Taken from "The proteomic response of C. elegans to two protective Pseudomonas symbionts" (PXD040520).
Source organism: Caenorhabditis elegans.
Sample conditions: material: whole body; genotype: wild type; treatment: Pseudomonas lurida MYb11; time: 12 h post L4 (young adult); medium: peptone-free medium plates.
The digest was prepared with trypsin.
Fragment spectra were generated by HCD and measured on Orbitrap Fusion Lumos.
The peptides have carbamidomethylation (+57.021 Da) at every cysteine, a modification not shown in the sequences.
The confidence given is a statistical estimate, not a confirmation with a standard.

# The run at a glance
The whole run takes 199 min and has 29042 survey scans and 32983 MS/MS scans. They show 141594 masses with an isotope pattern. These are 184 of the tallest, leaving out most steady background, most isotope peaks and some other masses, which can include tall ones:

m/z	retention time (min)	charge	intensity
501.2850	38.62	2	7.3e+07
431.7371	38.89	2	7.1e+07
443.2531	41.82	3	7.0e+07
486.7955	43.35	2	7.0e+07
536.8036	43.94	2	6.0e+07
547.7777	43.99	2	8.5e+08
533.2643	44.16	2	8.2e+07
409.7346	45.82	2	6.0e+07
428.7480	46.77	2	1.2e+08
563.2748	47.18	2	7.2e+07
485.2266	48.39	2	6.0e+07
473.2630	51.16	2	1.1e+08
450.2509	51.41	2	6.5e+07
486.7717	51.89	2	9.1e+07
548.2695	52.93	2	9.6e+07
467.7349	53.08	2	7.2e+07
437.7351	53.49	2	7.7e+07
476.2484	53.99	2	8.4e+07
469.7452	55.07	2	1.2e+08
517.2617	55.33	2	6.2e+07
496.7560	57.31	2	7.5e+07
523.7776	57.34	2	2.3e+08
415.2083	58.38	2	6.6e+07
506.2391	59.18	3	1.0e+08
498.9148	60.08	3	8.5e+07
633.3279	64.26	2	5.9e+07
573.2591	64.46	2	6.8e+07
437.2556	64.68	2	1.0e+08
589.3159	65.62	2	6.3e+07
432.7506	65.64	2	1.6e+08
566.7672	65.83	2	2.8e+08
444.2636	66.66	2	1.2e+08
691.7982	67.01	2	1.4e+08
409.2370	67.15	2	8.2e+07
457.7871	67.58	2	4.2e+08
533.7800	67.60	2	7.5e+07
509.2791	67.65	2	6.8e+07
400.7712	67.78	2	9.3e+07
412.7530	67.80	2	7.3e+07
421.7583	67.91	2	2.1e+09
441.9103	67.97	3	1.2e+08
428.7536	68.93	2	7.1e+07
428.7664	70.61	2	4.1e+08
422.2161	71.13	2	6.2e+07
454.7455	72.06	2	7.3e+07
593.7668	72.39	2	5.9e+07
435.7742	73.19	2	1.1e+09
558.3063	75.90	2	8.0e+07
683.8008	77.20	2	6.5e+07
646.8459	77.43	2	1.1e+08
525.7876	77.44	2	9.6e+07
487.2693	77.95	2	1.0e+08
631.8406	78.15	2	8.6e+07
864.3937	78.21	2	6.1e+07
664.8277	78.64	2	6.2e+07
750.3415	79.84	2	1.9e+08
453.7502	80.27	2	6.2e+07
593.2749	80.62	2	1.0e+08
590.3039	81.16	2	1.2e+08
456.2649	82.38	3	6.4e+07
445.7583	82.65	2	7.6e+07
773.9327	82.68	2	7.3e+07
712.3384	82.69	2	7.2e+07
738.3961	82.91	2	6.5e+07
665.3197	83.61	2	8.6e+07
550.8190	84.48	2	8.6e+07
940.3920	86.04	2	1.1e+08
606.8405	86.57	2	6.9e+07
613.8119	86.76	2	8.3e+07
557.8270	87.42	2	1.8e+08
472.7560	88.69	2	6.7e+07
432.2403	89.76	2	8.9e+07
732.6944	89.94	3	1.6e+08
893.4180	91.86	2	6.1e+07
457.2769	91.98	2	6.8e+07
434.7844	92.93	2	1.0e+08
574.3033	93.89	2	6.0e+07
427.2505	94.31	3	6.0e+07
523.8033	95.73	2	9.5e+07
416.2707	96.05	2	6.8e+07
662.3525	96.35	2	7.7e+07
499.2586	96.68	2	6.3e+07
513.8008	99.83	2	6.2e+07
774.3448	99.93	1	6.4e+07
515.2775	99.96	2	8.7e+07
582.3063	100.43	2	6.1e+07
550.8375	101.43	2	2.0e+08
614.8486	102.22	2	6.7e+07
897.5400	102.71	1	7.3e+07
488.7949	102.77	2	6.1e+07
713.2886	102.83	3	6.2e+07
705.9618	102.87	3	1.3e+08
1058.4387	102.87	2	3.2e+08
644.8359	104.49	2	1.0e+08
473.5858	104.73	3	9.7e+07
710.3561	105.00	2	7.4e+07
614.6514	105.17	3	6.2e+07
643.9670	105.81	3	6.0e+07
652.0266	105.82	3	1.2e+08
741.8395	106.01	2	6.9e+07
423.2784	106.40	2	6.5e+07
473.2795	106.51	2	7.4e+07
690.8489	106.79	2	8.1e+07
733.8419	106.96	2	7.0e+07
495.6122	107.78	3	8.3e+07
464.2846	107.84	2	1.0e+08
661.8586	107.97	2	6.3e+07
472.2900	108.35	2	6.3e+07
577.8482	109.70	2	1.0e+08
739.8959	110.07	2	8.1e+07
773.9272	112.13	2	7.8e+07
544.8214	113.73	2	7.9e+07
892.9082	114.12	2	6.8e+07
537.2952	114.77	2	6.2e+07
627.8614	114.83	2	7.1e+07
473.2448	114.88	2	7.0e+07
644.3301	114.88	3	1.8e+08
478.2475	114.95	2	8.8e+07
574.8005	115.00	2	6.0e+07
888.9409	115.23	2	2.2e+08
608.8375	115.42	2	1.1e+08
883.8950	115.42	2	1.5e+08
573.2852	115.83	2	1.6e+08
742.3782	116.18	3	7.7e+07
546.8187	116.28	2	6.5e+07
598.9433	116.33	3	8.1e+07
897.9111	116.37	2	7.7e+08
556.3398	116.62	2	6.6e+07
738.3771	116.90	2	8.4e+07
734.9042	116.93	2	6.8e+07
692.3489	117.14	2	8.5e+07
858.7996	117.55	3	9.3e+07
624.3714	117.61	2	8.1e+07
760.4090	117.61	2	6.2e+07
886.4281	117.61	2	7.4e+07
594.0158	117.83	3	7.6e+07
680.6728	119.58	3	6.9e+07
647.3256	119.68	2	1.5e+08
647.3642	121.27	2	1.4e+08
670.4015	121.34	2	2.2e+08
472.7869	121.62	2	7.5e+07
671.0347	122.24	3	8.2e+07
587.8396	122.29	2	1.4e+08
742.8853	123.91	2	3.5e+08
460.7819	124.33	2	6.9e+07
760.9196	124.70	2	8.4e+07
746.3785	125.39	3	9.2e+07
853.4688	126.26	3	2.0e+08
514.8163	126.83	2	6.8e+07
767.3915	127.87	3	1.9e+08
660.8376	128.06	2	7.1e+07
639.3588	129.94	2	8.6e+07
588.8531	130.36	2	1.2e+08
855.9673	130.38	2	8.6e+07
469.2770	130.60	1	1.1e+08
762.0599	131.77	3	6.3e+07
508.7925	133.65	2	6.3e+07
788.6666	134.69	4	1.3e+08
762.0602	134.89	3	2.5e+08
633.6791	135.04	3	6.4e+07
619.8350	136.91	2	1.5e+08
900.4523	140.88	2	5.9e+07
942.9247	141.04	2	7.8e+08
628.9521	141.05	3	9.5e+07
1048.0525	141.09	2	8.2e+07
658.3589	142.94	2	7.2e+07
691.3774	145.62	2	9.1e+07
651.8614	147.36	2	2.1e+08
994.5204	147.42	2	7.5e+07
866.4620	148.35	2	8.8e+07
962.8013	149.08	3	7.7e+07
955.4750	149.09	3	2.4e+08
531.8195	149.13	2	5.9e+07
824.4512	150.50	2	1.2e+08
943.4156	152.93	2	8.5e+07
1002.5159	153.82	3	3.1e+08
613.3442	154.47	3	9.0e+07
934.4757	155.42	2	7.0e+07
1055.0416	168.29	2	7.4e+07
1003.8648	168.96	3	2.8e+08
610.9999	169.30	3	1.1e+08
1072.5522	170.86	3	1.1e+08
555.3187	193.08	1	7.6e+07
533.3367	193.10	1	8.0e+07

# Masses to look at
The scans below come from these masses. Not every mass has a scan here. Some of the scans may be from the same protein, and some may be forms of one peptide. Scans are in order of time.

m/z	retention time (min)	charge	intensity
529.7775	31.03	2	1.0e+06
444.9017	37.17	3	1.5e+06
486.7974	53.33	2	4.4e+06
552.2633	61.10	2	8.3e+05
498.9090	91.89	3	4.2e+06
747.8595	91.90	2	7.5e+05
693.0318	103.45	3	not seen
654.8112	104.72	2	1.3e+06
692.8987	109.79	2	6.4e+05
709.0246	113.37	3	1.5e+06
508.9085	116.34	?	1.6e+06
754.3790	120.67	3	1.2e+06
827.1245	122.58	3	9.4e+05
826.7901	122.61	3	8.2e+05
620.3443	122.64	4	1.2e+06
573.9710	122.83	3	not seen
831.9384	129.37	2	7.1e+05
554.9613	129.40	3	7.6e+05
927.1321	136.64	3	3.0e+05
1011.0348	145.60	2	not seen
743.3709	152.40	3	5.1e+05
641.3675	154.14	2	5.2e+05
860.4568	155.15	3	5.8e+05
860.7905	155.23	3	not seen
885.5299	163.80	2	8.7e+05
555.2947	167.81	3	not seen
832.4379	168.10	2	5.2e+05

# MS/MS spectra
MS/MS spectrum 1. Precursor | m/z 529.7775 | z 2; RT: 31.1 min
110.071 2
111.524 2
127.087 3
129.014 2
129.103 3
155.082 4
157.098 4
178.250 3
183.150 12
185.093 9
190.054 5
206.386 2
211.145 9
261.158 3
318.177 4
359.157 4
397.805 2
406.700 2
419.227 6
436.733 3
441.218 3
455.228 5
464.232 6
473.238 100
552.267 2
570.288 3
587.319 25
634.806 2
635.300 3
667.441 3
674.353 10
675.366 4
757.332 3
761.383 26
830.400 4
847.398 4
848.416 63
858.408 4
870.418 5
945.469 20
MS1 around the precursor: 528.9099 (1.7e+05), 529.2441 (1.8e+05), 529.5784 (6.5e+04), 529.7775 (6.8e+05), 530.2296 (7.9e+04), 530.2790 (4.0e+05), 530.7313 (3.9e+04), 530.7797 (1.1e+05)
Interpreted peaks: 129.103 -> y1-H2O+; 157.098 -> PS-CO internal; 183.150 -> a2+; 185.093 -> PS internal; 211.145 -> b2+; 261.158 -> y2+; 318.177 -> y3+; 359.157 -> PSSS internal; 419.227 -> y4+; 464.232 -> y10-H2O++; 473.238 -> y10++; 570.288 -> y6-NH3+; 587.319 -> y6+; 674.353 -> y7+; 761.383 -> y8+; 830.400 -> y9-H2O+; 848.416 -> y9+; 945.469 -> y10+
Candidate sequences:
  LPSSSPATGNK, 99%

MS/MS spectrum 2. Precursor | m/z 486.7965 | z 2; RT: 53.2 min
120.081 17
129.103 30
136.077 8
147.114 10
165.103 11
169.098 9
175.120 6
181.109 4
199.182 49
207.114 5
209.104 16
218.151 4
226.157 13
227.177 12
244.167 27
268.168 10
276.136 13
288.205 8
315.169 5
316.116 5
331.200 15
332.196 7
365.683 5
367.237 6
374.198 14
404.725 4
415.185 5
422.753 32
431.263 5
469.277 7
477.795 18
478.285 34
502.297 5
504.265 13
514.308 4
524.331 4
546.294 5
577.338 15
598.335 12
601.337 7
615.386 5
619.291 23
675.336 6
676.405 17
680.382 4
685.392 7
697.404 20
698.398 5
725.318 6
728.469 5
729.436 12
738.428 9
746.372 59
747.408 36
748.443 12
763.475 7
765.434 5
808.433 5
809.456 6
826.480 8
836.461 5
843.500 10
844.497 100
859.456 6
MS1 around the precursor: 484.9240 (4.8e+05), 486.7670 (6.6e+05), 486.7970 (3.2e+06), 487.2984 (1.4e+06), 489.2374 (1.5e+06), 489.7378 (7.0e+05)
Interpreted peaks: 120.081 -> immonium F; 129.103 -> y1-H2O+; 147.114 -> y1+; 226.157 -> b2+; 244.167 -> y2+; 268.168 -> PAV internal; 331.200 -> y3+; 367.237 -> PAVV internal; 422.753 -> y8++; 477.795 -> prec-H2O++; 478.285 -> prec-NH3++; 514.308 -> PAVVF internal; 577.338 -> y5+; 601.337 -> PAVVFS internal; 676.405 -> y6+; 729.436 -> b7+; 809.456 -> b8-NH3+; 826.480 -> b8+; 844.497 -> y8+
Candidate sequences:
  KPAVVFSPK, 99%
Probably mixed in: KDLLAANVK (2+), giving 431.263 -> y4+; 615.386 -> y6+; 728.469 -> y7+; 843.500 -> y8+

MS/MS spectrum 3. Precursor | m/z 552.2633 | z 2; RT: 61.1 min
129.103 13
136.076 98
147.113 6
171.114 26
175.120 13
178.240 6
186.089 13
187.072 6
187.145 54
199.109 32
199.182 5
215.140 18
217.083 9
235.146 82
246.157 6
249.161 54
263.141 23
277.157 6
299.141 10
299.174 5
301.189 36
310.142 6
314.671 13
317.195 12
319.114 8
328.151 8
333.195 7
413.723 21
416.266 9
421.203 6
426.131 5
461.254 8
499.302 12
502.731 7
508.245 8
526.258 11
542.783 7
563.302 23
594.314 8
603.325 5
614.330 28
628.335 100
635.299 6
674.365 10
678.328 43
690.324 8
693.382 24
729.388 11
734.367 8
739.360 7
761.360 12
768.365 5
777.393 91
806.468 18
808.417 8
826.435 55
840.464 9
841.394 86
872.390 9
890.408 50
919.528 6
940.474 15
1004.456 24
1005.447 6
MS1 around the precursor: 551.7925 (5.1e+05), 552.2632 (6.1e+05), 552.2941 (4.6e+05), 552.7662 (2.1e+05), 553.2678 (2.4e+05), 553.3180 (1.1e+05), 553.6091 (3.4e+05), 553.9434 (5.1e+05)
Interpreted peaks: 136.076 -> immonium Y; 175.120 -> y1+; 235.146 -> a2+; 246.157 -> y2+; 263.141 -> b2+; 317.195 -> y3+; 416.266 -> y4+; 421.203 -> y7++; 499.302 -> y5-CH4SO+; 502.731 -> y8++; 563.302 -> y5+; 614.330 -> y6-CH4SO+; 678.328 -> y6+; 777.393 -> y7-CH4SO+; 841.394 -> y7+; 1004.456 -> y8+
Candidate sequences:
  VYYDM[+15.9949]VAAR, 99%

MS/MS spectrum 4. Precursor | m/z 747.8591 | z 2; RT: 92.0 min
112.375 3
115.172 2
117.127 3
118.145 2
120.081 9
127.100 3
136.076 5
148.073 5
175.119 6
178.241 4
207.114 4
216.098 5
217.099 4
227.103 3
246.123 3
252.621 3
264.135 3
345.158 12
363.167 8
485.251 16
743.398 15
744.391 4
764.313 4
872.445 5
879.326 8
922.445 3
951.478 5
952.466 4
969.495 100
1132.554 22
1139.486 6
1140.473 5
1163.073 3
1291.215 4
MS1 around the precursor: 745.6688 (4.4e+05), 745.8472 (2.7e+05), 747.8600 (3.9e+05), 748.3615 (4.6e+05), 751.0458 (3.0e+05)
Interpreted peaks: 120.081 -> immonium F; 136.076 -> immonium Y; 175.119 -> y1+; 207.114 -> a2+; 216.098 -> SQ internal; 217.099 -> b2-H2O+; 227.103 -> PE internal; 345.158 -> b3-H2O+; 363.167 -> b3+; 485.251 -> y8++; 743.398 -> y6+; 872.445 -> y7+; 951.478 -> y8-H2O+; 952.466 -> y8-NH3+; 969.495 -> y8+; 1132.554 -> y9+
Candidate sequences:
  FSQYPEGFNLHR, 90%

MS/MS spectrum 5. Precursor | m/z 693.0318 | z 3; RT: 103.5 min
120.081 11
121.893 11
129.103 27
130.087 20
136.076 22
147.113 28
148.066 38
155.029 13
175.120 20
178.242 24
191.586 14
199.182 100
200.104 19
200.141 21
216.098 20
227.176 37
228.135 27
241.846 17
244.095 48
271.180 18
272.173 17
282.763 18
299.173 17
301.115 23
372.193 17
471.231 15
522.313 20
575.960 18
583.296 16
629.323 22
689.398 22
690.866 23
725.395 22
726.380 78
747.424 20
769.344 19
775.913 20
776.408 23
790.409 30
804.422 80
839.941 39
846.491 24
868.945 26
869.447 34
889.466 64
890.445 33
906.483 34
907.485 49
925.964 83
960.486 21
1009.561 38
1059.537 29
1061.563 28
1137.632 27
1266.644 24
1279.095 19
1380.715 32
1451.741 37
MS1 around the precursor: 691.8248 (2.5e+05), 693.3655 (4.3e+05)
Interpreted peaks: 129.103 -> y1-H2O+; 130.087 -> y1-NH3+; 136.076 -> immonium Y; 147.113 -> y1+; 199.182 -> a2+; 200.141 -> LN-CO internal; 216.098 -> NE-CO internal; 227.176 -> b2+; 228.135 -> LN internal; 244.095 -> NE internal; 301.115 -> NEG internal; 690.866 -> y11++; 726.380 -> y12++; 747.424 -> y6+; 775.913 -> y13++; 776.408 -> y13++ isotope; 804.422 -> y14++; 846.491 -> y7+; 868.945 -> y15++; 869.447 -> y15++ isotope; 925.964 -> y16++; 1009.561 -> y8+; 1137.632 -> y9+; 1266.644 -> y10+; 1380.715 -> y11+; 1451.741 -> y12+
Candidate sequences:
  ILNEGVANEQYVKEELTK, 99%

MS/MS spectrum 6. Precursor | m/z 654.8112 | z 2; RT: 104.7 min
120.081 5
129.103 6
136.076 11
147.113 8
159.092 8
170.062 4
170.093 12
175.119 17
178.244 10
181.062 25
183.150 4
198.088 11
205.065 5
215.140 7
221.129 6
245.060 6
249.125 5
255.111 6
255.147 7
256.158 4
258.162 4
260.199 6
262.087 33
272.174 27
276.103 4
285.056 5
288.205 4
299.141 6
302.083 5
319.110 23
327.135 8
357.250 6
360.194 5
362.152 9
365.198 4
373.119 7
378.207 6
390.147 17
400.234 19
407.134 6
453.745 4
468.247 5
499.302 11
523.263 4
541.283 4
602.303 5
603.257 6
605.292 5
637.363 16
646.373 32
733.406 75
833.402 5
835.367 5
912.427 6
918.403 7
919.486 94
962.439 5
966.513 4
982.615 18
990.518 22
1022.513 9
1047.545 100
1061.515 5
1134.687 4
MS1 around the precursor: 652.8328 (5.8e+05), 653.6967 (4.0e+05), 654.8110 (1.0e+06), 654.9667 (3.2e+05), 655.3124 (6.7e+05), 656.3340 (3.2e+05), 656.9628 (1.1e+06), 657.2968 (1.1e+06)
Interpreted peaks: 120.081 -> immonium F; 159.092 -> immonium W; 175.119 -> y1+; 198.088 -> b2-CH4SO+; 205.065 -> M[+15.9949]G internal; 245.060 -> b2-NH3+; 255.111 -> b3-CH4SO+; 255.147 -> y2-NH3+; 262.087 -> b2+; 272.174 -> y2+; 276.103 -> M[+15.9949]GA internal; 302.083 -> b3-NH3+; 319.110 -> b3+; 362.152 -> a4+; 373.119 -> b4-NH3+; 390.147 -> b4+; 400.234 -> y3+; 499.302 -> y4+; 646.373 -> y5+; 733.406 -> y6+; 919.486 -> y7+; 990.518 -> y8+; 1047.545 -> y9+
Candidate sequences:
  NM[+15.9949]GAWSFVQPR, 99%

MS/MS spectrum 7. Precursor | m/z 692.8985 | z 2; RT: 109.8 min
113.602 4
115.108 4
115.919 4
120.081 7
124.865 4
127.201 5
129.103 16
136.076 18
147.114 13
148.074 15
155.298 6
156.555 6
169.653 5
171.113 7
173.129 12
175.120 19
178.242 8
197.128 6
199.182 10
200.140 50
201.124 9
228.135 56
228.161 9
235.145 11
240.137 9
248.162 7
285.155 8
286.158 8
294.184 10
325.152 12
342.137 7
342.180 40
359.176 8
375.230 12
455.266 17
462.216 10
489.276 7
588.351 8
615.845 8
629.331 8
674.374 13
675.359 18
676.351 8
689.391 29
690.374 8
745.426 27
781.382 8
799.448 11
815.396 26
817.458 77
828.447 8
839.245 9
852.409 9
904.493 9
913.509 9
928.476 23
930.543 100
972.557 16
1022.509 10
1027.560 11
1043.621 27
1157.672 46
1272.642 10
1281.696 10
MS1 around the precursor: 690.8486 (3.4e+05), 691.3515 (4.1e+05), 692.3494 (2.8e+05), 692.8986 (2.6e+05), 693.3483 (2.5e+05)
Interpreted peaks: 175.120 -> y1+; 200.140 -> a2+; 228.135 -> b2+; 325.152 -> b3-NH3+; 342.180 -> b3+; 455.266 -> b4+; 588.351 -> y5+; 689.391 -> y6+; 799.448 -> y7-H2O+; 817.458 -> y7+; 913.509 -> y8-NH3+; 930.543 -> y8+; 1043.621 -> y9+; 1157.672 -> y10+
Candidate sequences:
  NLNIIQTSNIVR, 99%

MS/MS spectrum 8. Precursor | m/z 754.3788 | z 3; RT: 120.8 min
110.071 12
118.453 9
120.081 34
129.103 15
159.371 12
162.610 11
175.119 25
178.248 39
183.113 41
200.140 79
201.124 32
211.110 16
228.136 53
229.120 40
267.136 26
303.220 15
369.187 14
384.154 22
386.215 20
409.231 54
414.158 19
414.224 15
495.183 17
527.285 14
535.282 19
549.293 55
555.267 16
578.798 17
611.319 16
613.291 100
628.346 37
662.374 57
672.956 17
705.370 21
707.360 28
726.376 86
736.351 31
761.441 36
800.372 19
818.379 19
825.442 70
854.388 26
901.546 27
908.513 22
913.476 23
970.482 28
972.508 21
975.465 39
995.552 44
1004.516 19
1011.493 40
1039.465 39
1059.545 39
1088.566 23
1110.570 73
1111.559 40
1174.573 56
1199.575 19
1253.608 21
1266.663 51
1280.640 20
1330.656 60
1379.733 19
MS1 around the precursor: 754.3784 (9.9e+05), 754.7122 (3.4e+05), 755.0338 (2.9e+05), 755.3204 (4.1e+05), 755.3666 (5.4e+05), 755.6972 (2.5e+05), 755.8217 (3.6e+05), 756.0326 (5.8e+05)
Interpreted peaks: 110.071 -> immonium H; 120.081 -> immonium F; 175.119 -> y1+; 200.140 -> a2+; 211.110 -> b2-NH3+; 228.136 -> b2+; 409.231 -> y3+; 549.293 -> y5-CH4SO+; 613.291 -> y5+; 662.374 -> y6-CH4SO+; 726.376 -> y6+; 761.441 -> y7-CH4SO+; 800.372 -> b8-H2O+; 818.379 -> b8+; 825.442 -> y7+; 908.513 -> y8-CH4SO+; 913.476 -> b9-H2O+; 970.482 -> b10-H2O+; 972.508 -> y8+; 1059.545 -> y9+; 1110.570 -> y10-CH4SO+; 1174.573 -> y10+; 1266.663 -> y12-CH4SO+; 1330.656 -> y12+
Candidate sequences:
  QVIDSSSTLGVDSFVIGM[+15.9949]PHR, 99%

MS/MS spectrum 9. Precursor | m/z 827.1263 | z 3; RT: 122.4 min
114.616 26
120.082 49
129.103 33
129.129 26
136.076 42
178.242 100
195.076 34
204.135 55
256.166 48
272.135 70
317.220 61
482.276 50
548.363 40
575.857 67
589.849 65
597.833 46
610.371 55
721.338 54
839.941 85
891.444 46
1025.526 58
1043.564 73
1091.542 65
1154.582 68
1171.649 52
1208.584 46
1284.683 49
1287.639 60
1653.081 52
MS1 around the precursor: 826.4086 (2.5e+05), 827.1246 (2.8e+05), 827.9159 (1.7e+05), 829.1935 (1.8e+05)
Interpreted peaks: 129.103 -> y1-H2O+; 204.135 -> y2+; 272.135 -> b2+; 317.220 -> y3+; 482.276 -> b4+; 589.849 -> b11++; 610.371 -> b5+; 839.941 -> b15++; 1043.564 -> y9+; 1171.649 -> y10+
Candidate sequences:
  RDPLKLPSTGIEQENIEQIIGK isolated at M+1, 90%

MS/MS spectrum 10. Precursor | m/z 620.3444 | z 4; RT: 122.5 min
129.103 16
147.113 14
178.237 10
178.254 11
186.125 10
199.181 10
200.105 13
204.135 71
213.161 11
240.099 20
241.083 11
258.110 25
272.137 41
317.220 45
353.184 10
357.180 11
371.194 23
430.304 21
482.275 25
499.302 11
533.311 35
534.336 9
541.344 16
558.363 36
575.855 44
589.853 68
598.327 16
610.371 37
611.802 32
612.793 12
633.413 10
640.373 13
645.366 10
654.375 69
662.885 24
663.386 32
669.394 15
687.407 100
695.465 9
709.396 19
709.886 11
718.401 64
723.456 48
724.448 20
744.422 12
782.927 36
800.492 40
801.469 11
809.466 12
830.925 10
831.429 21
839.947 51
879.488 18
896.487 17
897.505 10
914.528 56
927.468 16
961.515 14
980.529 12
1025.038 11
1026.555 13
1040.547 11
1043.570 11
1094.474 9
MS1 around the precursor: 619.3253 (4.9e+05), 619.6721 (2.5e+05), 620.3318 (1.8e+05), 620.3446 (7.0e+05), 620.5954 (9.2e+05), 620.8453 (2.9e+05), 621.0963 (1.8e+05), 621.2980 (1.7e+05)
Interpreted peaks: 129.103 -> y1-H2O+; 147.113 -> y1+; 186.125 -> y2-H2O+; 204.135 -> y2+; 240.099 -> EQ-H2O internal; 258.110 -> EQ internal; 272.137 -> b2+; 317.220 -> y3+; 353.184 -> IEQ-H2O internal; 357.180 -> ENI internal; 371.194 -> IEQ internal; 430.304 -> y4+; 482.275 -> b4+; 533.311 -> b10++; 558.363 -> y5+; 589.853 -> b11++; 610.371 -> b5+; 645.366 -> b12-H2O++; 654.375 -> b12++; 669.394 -> y6-H2O+; 687.407 -> y6+; 709.396 -> b13-H2O++; 709.886 -> b13-NH3++; 718.401 -> b13++; 723.456 -> b6+; 782.927 -> b14++; 800.492 -> y7+; 831.429 -> b15-NH3++; 839.947 -> b15++; 896.487 -> b16++; 897.505 -> y8-NH3+; 914.528 -> y8+; 1025.038 -> b18++; 1026.555 -> y9-NH3+; 1043.570 -> y9+
Candidate sequences:
  RDPLKLPSTGIEQENIEQIIGK, 99%

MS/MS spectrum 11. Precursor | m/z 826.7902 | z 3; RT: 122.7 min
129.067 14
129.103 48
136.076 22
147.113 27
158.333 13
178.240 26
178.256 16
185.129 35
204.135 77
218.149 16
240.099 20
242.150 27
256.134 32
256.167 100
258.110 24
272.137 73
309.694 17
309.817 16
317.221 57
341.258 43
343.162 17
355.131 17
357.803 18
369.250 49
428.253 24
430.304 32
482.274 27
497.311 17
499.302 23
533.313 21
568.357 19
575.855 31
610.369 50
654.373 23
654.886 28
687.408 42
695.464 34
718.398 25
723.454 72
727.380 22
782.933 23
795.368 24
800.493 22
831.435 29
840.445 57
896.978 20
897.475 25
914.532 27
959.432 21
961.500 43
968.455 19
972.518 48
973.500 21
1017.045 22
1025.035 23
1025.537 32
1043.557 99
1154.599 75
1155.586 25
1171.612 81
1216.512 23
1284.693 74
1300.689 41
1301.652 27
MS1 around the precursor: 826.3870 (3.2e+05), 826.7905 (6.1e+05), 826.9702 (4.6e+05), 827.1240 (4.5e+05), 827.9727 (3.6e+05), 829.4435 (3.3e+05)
The same neutral mass as scan 10, in a different charge state and at about the same time. Recurring here: scan 10's b18++, y1+, y2+, y3+, y4+, y6+, y7+ and y8+.
Interpreted peaks: 129.103 -> y1-H2O+; 147.113 -> y1+; 204.135 -> y2+; 240.099 -> EQ-H2O internal; 242.150 -> QI internal; 258.110 -> EQ internal; 272.137 -> b2+; 317.221 -> y3+; 343.162 -> PSTG internal; 430.304 -> y4+; 482.274 -> b4+; 533.313 -> b10++; 610.369 -> b5+; 654.373 -> b12++; 687.408 -> y6+; 695.464 -> a6+; 718.398 -> b13++; 723.454 -> b6+; 727.380 -> y13-NH3++; 782.933 -> b14++; 800.493 -> y7+; 831.435 -> b15-NH3++; 914.532 -> y8+; 1025.035 -> b18++; 1025.537 -> b18++ isotope; 1154.599 -> y10-NH3+; 1300.689 -> y11+
Candidate sequences:
  RDPLKLPSTGIEQENIEQIIGK, 99%

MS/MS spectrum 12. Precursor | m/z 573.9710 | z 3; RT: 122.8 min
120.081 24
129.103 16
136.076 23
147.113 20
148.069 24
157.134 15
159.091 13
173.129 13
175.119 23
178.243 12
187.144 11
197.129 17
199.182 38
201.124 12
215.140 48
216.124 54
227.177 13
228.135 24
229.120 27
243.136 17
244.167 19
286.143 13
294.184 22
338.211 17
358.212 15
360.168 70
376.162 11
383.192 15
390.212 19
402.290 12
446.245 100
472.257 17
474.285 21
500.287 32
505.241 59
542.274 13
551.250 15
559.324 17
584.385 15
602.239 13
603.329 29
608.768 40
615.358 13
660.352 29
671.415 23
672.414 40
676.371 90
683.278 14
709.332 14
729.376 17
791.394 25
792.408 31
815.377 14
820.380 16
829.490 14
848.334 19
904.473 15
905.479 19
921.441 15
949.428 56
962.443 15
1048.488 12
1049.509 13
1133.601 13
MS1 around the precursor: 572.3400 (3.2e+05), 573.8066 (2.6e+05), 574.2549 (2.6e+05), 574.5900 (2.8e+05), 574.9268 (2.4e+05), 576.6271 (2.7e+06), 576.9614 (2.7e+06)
Interpreted peaks: 120.081 -> immonium F; 129.103 -> y1-H2O+; 147.113 -> y1+; 446.245 -> y4+; 474.285 -> b4+; 559.324 -> y5+; 603.329 -> b5+; 660.352 -> b6+; 672.414 -> y6+; 820.380 -> b7+; 949.428 -> b8+; 1048.488 -> b9+
Candidate sequences:
  RFGLEGCEVLIPAMK, 99%

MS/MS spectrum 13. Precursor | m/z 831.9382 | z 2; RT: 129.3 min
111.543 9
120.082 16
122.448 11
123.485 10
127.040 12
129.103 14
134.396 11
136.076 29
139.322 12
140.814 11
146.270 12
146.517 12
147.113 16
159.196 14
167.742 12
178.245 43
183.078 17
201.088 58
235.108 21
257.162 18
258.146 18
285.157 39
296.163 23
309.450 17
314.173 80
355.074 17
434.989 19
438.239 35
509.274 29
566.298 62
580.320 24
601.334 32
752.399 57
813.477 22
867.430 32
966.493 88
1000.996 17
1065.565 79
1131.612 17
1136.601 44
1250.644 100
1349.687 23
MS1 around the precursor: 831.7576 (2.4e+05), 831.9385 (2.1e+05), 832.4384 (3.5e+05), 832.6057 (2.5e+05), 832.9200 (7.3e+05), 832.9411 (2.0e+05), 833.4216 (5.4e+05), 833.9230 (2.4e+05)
Interpreted peaks: 129.103 -> y1-H2O+; 136.076 -> immonium Y; 147.113 -> y1+; 183.078 -> b2-H2O+; 201.088 -> b2+; 235.108 -> AY internal; 257.162 -> y2-H2O+; 258.146 -> y2-NH3+; 285.157 -> VNA internal; 296.163 -> b3-H2O+; 314.173 -> b3+; 438.239 -> y3+; 509.274 -> y4+; 566.298 -> y5+; 752.399 -> y7+; 867.430 -> y8+; 966.493 -> y9+; 1065.565 -> y10+; 1136.601 -> y11+; 1250.644 -> y12+
Candidate sequences:
  EALVNAVVDSVGAYQK, 99%

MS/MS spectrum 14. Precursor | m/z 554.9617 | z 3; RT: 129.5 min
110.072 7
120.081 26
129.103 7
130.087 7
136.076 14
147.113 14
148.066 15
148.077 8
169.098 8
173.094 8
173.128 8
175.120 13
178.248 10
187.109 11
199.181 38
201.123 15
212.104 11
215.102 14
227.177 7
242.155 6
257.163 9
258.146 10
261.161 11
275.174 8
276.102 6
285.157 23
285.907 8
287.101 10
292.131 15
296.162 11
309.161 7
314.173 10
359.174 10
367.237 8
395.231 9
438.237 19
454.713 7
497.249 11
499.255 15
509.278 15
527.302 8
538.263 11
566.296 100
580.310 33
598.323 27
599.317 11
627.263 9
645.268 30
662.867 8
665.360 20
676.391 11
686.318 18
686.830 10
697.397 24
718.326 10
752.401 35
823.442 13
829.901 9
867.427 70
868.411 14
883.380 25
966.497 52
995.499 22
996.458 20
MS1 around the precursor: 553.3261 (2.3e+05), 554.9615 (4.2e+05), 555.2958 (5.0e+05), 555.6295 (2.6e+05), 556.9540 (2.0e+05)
Same neutral mass as scan 13, in a different charge state and at about the same time. The peaks in common include that scan's b3+, y1+, y3+, y4+, y5+, y7+, y8+ and y9+.
Interpreted peaks: 129.103 -> y1-H2O+; 130.087 -> y1-NH3+; 136.076 -> immonium Y; 147.113 -> y1+; 169.098 -> SV-H2O internal; 173.094 -> a2+; 187.109 -> SV internal; 215.102 -> VD internal; 257.163 -> y2-H2O+; 258.146 -> y2-NH3+; 275.174 -> y2+; 285.157 -> VNA internal; 292.131 -> YQ internal; 296.162 -> b3-H2O+; 314.173 -> b3+; 395.231 -> b4-H2O+; 438.237 -> y3+; 509.278 -> y4+; 566.296 -> y5+; 580.310 -> b6-H2O+; 598.323 -> b6+; 665.360 -> y6+; 697.397 -> b7+; 752.401 -> y7+; 867.427 -> y8+; 966.497 -> y9+
Candidate sequences:
  EALVNAVVDSVGAYQK, 99%

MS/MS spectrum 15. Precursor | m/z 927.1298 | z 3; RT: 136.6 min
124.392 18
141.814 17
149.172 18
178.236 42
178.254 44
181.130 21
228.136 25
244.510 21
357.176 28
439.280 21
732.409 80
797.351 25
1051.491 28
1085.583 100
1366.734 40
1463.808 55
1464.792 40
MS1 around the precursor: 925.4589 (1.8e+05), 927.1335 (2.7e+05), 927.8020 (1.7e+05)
Interpreted peaks: 228.136 -> b2+; 357.176 -> b3+; 732.409 -> y13++; 1085.583 -> y9+; 1463.808 -> y13+
Candidate sequences:
  LNELASMPEDQSPPALPLSFEHISR isolated at M+1, 60%

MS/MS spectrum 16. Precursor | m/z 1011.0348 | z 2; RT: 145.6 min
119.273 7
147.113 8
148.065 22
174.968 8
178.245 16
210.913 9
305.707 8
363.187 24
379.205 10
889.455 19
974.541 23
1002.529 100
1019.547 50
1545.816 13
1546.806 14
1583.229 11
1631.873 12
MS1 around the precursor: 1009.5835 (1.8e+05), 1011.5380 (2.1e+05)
Interpreted peaks: 147.113 -> y1+; 363.187 -> y3+; 889.455 -> b7+; 974.541 -> a8+; 1002.529 -> b8+; 1019.547 -> y9+; 1545.816 -> b13+
Candidate sequences:
  DLDREFLLPPTTFISEK, 90%

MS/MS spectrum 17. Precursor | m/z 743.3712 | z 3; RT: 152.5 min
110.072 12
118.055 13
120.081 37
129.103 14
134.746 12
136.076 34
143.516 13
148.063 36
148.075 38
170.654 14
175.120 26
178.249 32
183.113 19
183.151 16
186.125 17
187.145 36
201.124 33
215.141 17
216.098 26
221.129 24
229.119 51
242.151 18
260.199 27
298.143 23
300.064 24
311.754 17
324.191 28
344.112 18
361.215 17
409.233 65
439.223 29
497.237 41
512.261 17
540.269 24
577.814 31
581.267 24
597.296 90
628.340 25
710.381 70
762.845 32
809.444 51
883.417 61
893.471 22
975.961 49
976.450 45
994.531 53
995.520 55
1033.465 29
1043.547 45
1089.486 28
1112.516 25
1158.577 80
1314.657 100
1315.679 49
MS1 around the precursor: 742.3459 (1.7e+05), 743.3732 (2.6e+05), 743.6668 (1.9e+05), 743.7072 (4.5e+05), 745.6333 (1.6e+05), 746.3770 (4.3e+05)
Interpreted peaks: 110.072 -> immonium H; 120.081 -> immonium F; 175.120 -> y1+; 183.113 -> a2+; 324.191 -> b3+; 409.233 -> y3+; 439.223 -> b4+; 540.269 -> y4+; 597.296 -> y5+; 710.381 -> y6+; 809.444 -> y7+; 1043.547 -> y9+; 1158.577 -> y10+; 1314.657 -> y12+
Candidate sequences:
  [-17.0265]-QVIDSSSTLGVDSFVIGMPHR, 99%

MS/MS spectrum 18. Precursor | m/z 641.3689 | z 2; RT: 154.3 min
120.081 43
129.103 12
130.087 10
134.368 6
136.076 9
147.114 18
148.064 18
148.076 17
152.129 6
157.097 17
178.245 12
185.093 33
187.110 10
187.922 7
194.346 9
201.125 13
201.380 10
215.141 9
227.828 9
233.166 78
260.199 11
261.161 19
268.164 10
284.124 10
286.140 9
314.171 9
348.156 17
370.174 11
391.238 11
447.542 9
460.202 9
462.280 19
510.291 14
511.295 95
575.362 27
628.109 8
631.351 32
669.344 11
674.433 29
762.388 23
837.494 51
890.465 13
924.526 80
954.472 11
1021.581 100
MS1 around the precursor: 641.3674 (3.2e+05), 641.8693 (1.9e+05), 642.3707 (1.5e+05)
Interpreted peaks: 120.081 -> immonium F; 129.103 -> y1-H2O+; 130.087 -> y1-NH3+; 136.076 -> immonium Y; 147.114 -> y1+; 157.097 -> PS-CO internal; 185.093 -> PS internal; 233.166 -> a2+; 260.199 -> y2+; 261.161 -> b2+; 348.156 -> PSY internal; 391.238 -> y3+; 462.280 -> y4+; 511.295 -> y9++; 575.362 -> y5+; 631.351 -> PSYVLA internal; 674.433 -> y6+; 837.494 -> y7+; 924.526 -> y8+; 1021.581 -> y9+
Candidate sequences:
  LFPSYVLAMLK, 99%

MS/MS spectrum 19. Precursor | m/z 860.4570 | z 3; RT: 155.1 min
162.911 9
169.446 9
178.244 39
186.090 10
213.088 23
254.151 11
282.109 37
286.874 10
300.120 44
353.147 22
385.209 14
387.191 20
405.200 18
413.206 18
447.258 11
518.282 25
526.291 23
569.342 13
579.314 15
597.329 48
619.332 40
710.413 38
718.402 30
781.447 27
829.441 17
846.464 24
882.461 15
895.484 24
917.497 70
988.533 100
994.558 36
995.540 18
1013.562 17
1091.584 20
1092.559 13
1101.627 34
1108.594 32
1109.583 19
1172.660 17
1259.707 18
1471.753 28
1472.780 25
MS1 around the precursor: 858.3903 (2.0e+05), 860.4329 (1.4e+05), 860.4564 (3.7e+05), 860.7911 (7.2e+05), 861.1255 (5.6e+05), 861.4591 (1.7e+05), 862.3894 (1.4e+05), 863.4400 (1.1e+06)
Interpreted peaks: 186.090 -> AN internal; 213.088 -> PD internal; 282.109 -> b3-H2O+; 300.120 -> b3+; 385.209 -> a4+; 387.191 -> y3-H2O+; 405.200 -> y3+; 413.206 -> b4+; 518.282 -> y4+; 526.291 -> b5+; 579.314 -> b6-H2O+; 597.329 -> b6+; 619.332 -> y5+; 710.413 -> b7+; 718.402 -> y6+; 781.447 -> b8+; 829.441 -> y7-NH3+; 846.464 -> y7+; 895.484 -> b9+; 917.497 -> y8+; 988.533 -> y9+; 994.558 -> b10+; 1091.584 -> b11-NH3+; 1101.627 -> y10+; 1108.594 -> b11+; 1172.660 -> y11+; 1259.707 -> y12+; 1471.753 -> y14+
Candidate sequences:
  SPDLLALANVNPDSALAAQVTLEEK, 99%

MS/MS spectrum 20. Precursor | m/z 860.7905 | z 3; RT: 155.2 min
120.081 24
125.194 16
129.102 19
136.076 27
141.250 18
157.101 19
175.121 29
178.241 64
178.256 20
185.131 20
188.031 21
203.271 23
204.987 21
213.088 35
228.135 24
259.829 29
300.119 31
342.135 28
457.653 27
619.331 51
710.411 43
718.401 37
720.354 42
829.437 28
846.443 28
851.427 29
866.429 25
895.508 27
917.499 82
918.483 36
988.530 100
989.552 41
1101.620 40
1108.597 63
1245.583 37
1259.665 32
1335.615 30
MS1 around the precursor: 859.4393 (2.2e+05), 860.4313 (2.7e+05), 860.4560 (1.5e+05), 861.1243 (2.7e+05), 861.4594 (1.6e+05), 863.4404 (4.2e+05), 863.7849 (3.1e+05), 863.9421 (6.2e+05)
Interpreted peaks: 129.102 -> y1-H2O+; 213.088 -> PD internal; 228.135 -> QV internal; 300.119 -> b3+; 619.331 -> y5+; 710.411 -> b7+; 718.401 -> y6+; 829.437 -> y7-NH3+; 846.443 -> y7+; 917.499 -> y8+; 988.530 -> y9+; 1101.620 -> y10+; 1108.597 -> b11+; 1259.665 -> y12+
Candidate sequences:
  SPDLLALANVNPDSALAAQVTLEEK isolated at M+1, 90%

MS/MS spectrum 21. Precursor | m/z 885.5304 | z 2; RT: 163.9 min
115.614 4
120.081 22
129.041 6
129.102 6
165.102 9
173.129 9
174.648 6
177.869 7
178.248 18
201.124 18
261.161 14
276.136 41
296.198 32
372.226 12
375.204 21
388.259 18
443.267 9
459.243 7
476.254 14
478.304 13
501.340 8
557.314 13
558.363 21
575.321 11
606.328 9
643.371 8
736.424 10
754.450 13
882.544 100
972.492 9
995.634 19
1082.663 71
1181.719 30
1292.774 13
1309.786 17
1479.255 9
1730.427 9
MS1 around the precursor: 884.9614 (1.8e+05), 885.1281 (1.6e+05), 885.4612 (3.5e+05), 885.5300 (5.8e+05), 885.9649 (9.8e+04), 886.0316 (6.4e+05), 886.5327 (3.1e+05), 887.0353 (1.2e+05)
Interpreted peaks: 120.081 -> immonium F; 129.102 -> y1-H2O+; 173.129 -> a2+; 201.124 -> b2+; 261.161 -> IF internal; 276.136 -> FQ internal; 296.198 -> b3-H2O+; 375.204 -> FQV internal; 388.259 -> y4+; 443.267 -> b4-H2O+; 476.254 -> SIFQ internal; 501.340 -> y5+; 558.363 -> y6+; 882.544 -> y9+; 995.634 -> y10+; 1082.663 -> y11+; 1181.719 -> y12+; 1292.774 -> y13-NH3+; 1309.786 -> y13+
Candidate sequences:
  ISIFQVSLPNLGLGALK, 99%

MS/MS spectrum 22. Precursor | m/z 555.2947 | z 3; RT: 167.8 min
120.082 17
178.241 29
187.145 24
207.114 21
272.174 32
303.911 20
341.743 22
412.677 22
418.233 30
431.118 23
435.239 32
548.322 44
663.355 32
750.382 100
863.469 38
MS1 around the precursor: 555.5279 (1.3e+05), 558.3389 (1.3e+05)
Interpreted peaks: 120.082 -> immonium F; 207.114 -> a2+; 272.174 -> y2+; 435.239 -> y3+; 548.322 -> y4+; 663.355 -> y5+; 750.382 -> y6+; 863.469 -> y7+
Candidate sequences:
  FSPLDQILSDIYPR, 90%

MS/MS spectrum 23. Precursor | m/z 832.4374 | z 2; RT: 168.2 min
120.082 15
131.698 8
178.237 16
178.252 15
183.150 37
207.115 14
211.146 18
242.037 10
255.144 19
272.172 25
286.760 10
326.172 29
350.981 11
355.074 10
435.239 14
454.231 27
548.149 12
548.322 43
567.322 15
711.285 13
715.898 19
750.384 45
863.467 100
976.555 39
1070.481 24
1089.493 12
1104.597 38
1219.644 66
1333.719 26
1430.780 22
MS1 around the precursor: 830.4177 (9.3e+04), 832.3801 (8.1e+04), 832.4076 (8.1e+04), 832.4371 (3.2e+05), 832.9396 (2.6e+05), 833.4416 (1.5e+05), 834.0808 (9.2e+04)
Same neutral mass as scan 22, in a different charge state and at about the same time. Shared peaks include scan 22's y2+, y3+, y4+, y6+ and y7+.
Interpreted peaks: 120.082 -> immonium F; 183.150 -> PL-CO internal; 207.115 -> a2+; 211.146 -> PL internal; 255.144 -> y2-NH3+; 272.172 -> y2+; 326.172 -> PLD internal; 435.239 -> y3+; 454.231 -> PLDQ internal; 548.322 -> y4+; 750.384 -> y6+; 863.467 -> y7+; 976.555 -> y8+; 1104.597 -> y9+; 1219.644 -> y10+
Candidate sequences:
  FSPLDQILSDIYPR, 99%

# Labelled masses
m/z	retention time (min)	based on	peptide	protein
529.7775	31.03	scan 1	LPSSSPATGNK	ogdh-1
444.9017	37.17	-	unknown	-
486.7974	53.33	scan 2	KPAVVFSPK	ogdh-1
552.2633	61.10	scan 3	VYYDM[+15.9949]VAAR	ogdh-1
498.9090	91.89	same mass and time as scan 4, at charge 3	FSQYPEGFNLHR	ogdh-1
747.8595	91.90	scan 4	FSQYPEGFNLHR	ogdh-1
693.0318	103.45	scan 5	ILNEGVANEQYVKEELTK	ogdh-1
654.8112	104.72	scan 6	NM[+15.9949]GAWSFVQPR	ogdh-1
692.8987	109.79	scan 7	NLNIIQTSNIVR	sec-24.2
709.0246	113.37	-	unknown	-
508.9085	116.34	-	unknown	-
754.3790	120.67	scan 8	QVIDSSSTLGVDSFVIGM[+15.9949]PHR	ogdh-1
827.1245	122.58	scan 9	RDPLKLPSTGIEQENIEQIIGK isolated at M+1	ogdh-1
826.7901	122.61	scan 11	RDPLKLPSTGIEQENIEQIIGK	ogdh-1
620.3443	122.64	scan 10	RDPLKLPSTGIEQENIEQIIGK	ogdh-1
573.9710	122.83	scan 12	RFGLEGCEVLIPAMK	ogdh-1
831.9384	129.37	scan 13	EALVNAVVDSVGAYQK	sec-24.2
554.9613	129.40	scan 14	EALVNAVVDSVGAYQK	sec-24.2
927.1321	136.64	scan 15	LNELASMPEDQSPPALPLSFEHISR isolated at M+1 (uncertain)	sec-24.2, if the peptide is right
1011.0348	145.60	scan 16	DLDREFLLPPTTFISEK	ogdh-1
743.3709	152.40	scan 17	[-17.0265]-QVIDSSSTLGVDSFVIGMPHR	ogdh-1
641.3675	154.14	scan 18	LFPSYVLAMLK	sec-24.2
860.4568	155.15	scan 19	SPDLLALANVNPDSALAAQVTLEEK	sec-24.2
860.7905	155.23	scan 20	SPDLLALANVNPDSALAAQVTLEEK isolated at M+1	sec-24.2
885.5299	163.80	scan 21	ISIFQVSLPNLGLGALK	sec-24.2
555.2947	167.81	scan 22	FSPLDQILSDIYPR	sec-24.2
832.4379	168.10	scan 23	FSPLDQILSDIYPR	sec-24.2

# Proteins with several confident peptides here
- Scans 1, 2, 3, 4, 5, 6, 8, 9, 10, 11, 12, 16 and 17: 10 peptides of 2-oxoglutarate dehydrogenase, mitochondrial (ogdh-1, O61199). These scans cover residues 187-203, 282-317, 548-565, 600-633, 854-862, 910-918, 964-974 and 992-1002 of its 1029 residues.
- Scans 7, 13, 14, 18, 19, 20, 21, 22 and 23: 6 peptides of Yeast SEC homolog (sec-24.2, Q23368). These scans cover residues 321-332, 538-554, 670-694, 764-779, 797-807 and 831-844 of its 984 residues. Scan 15 may belong here too.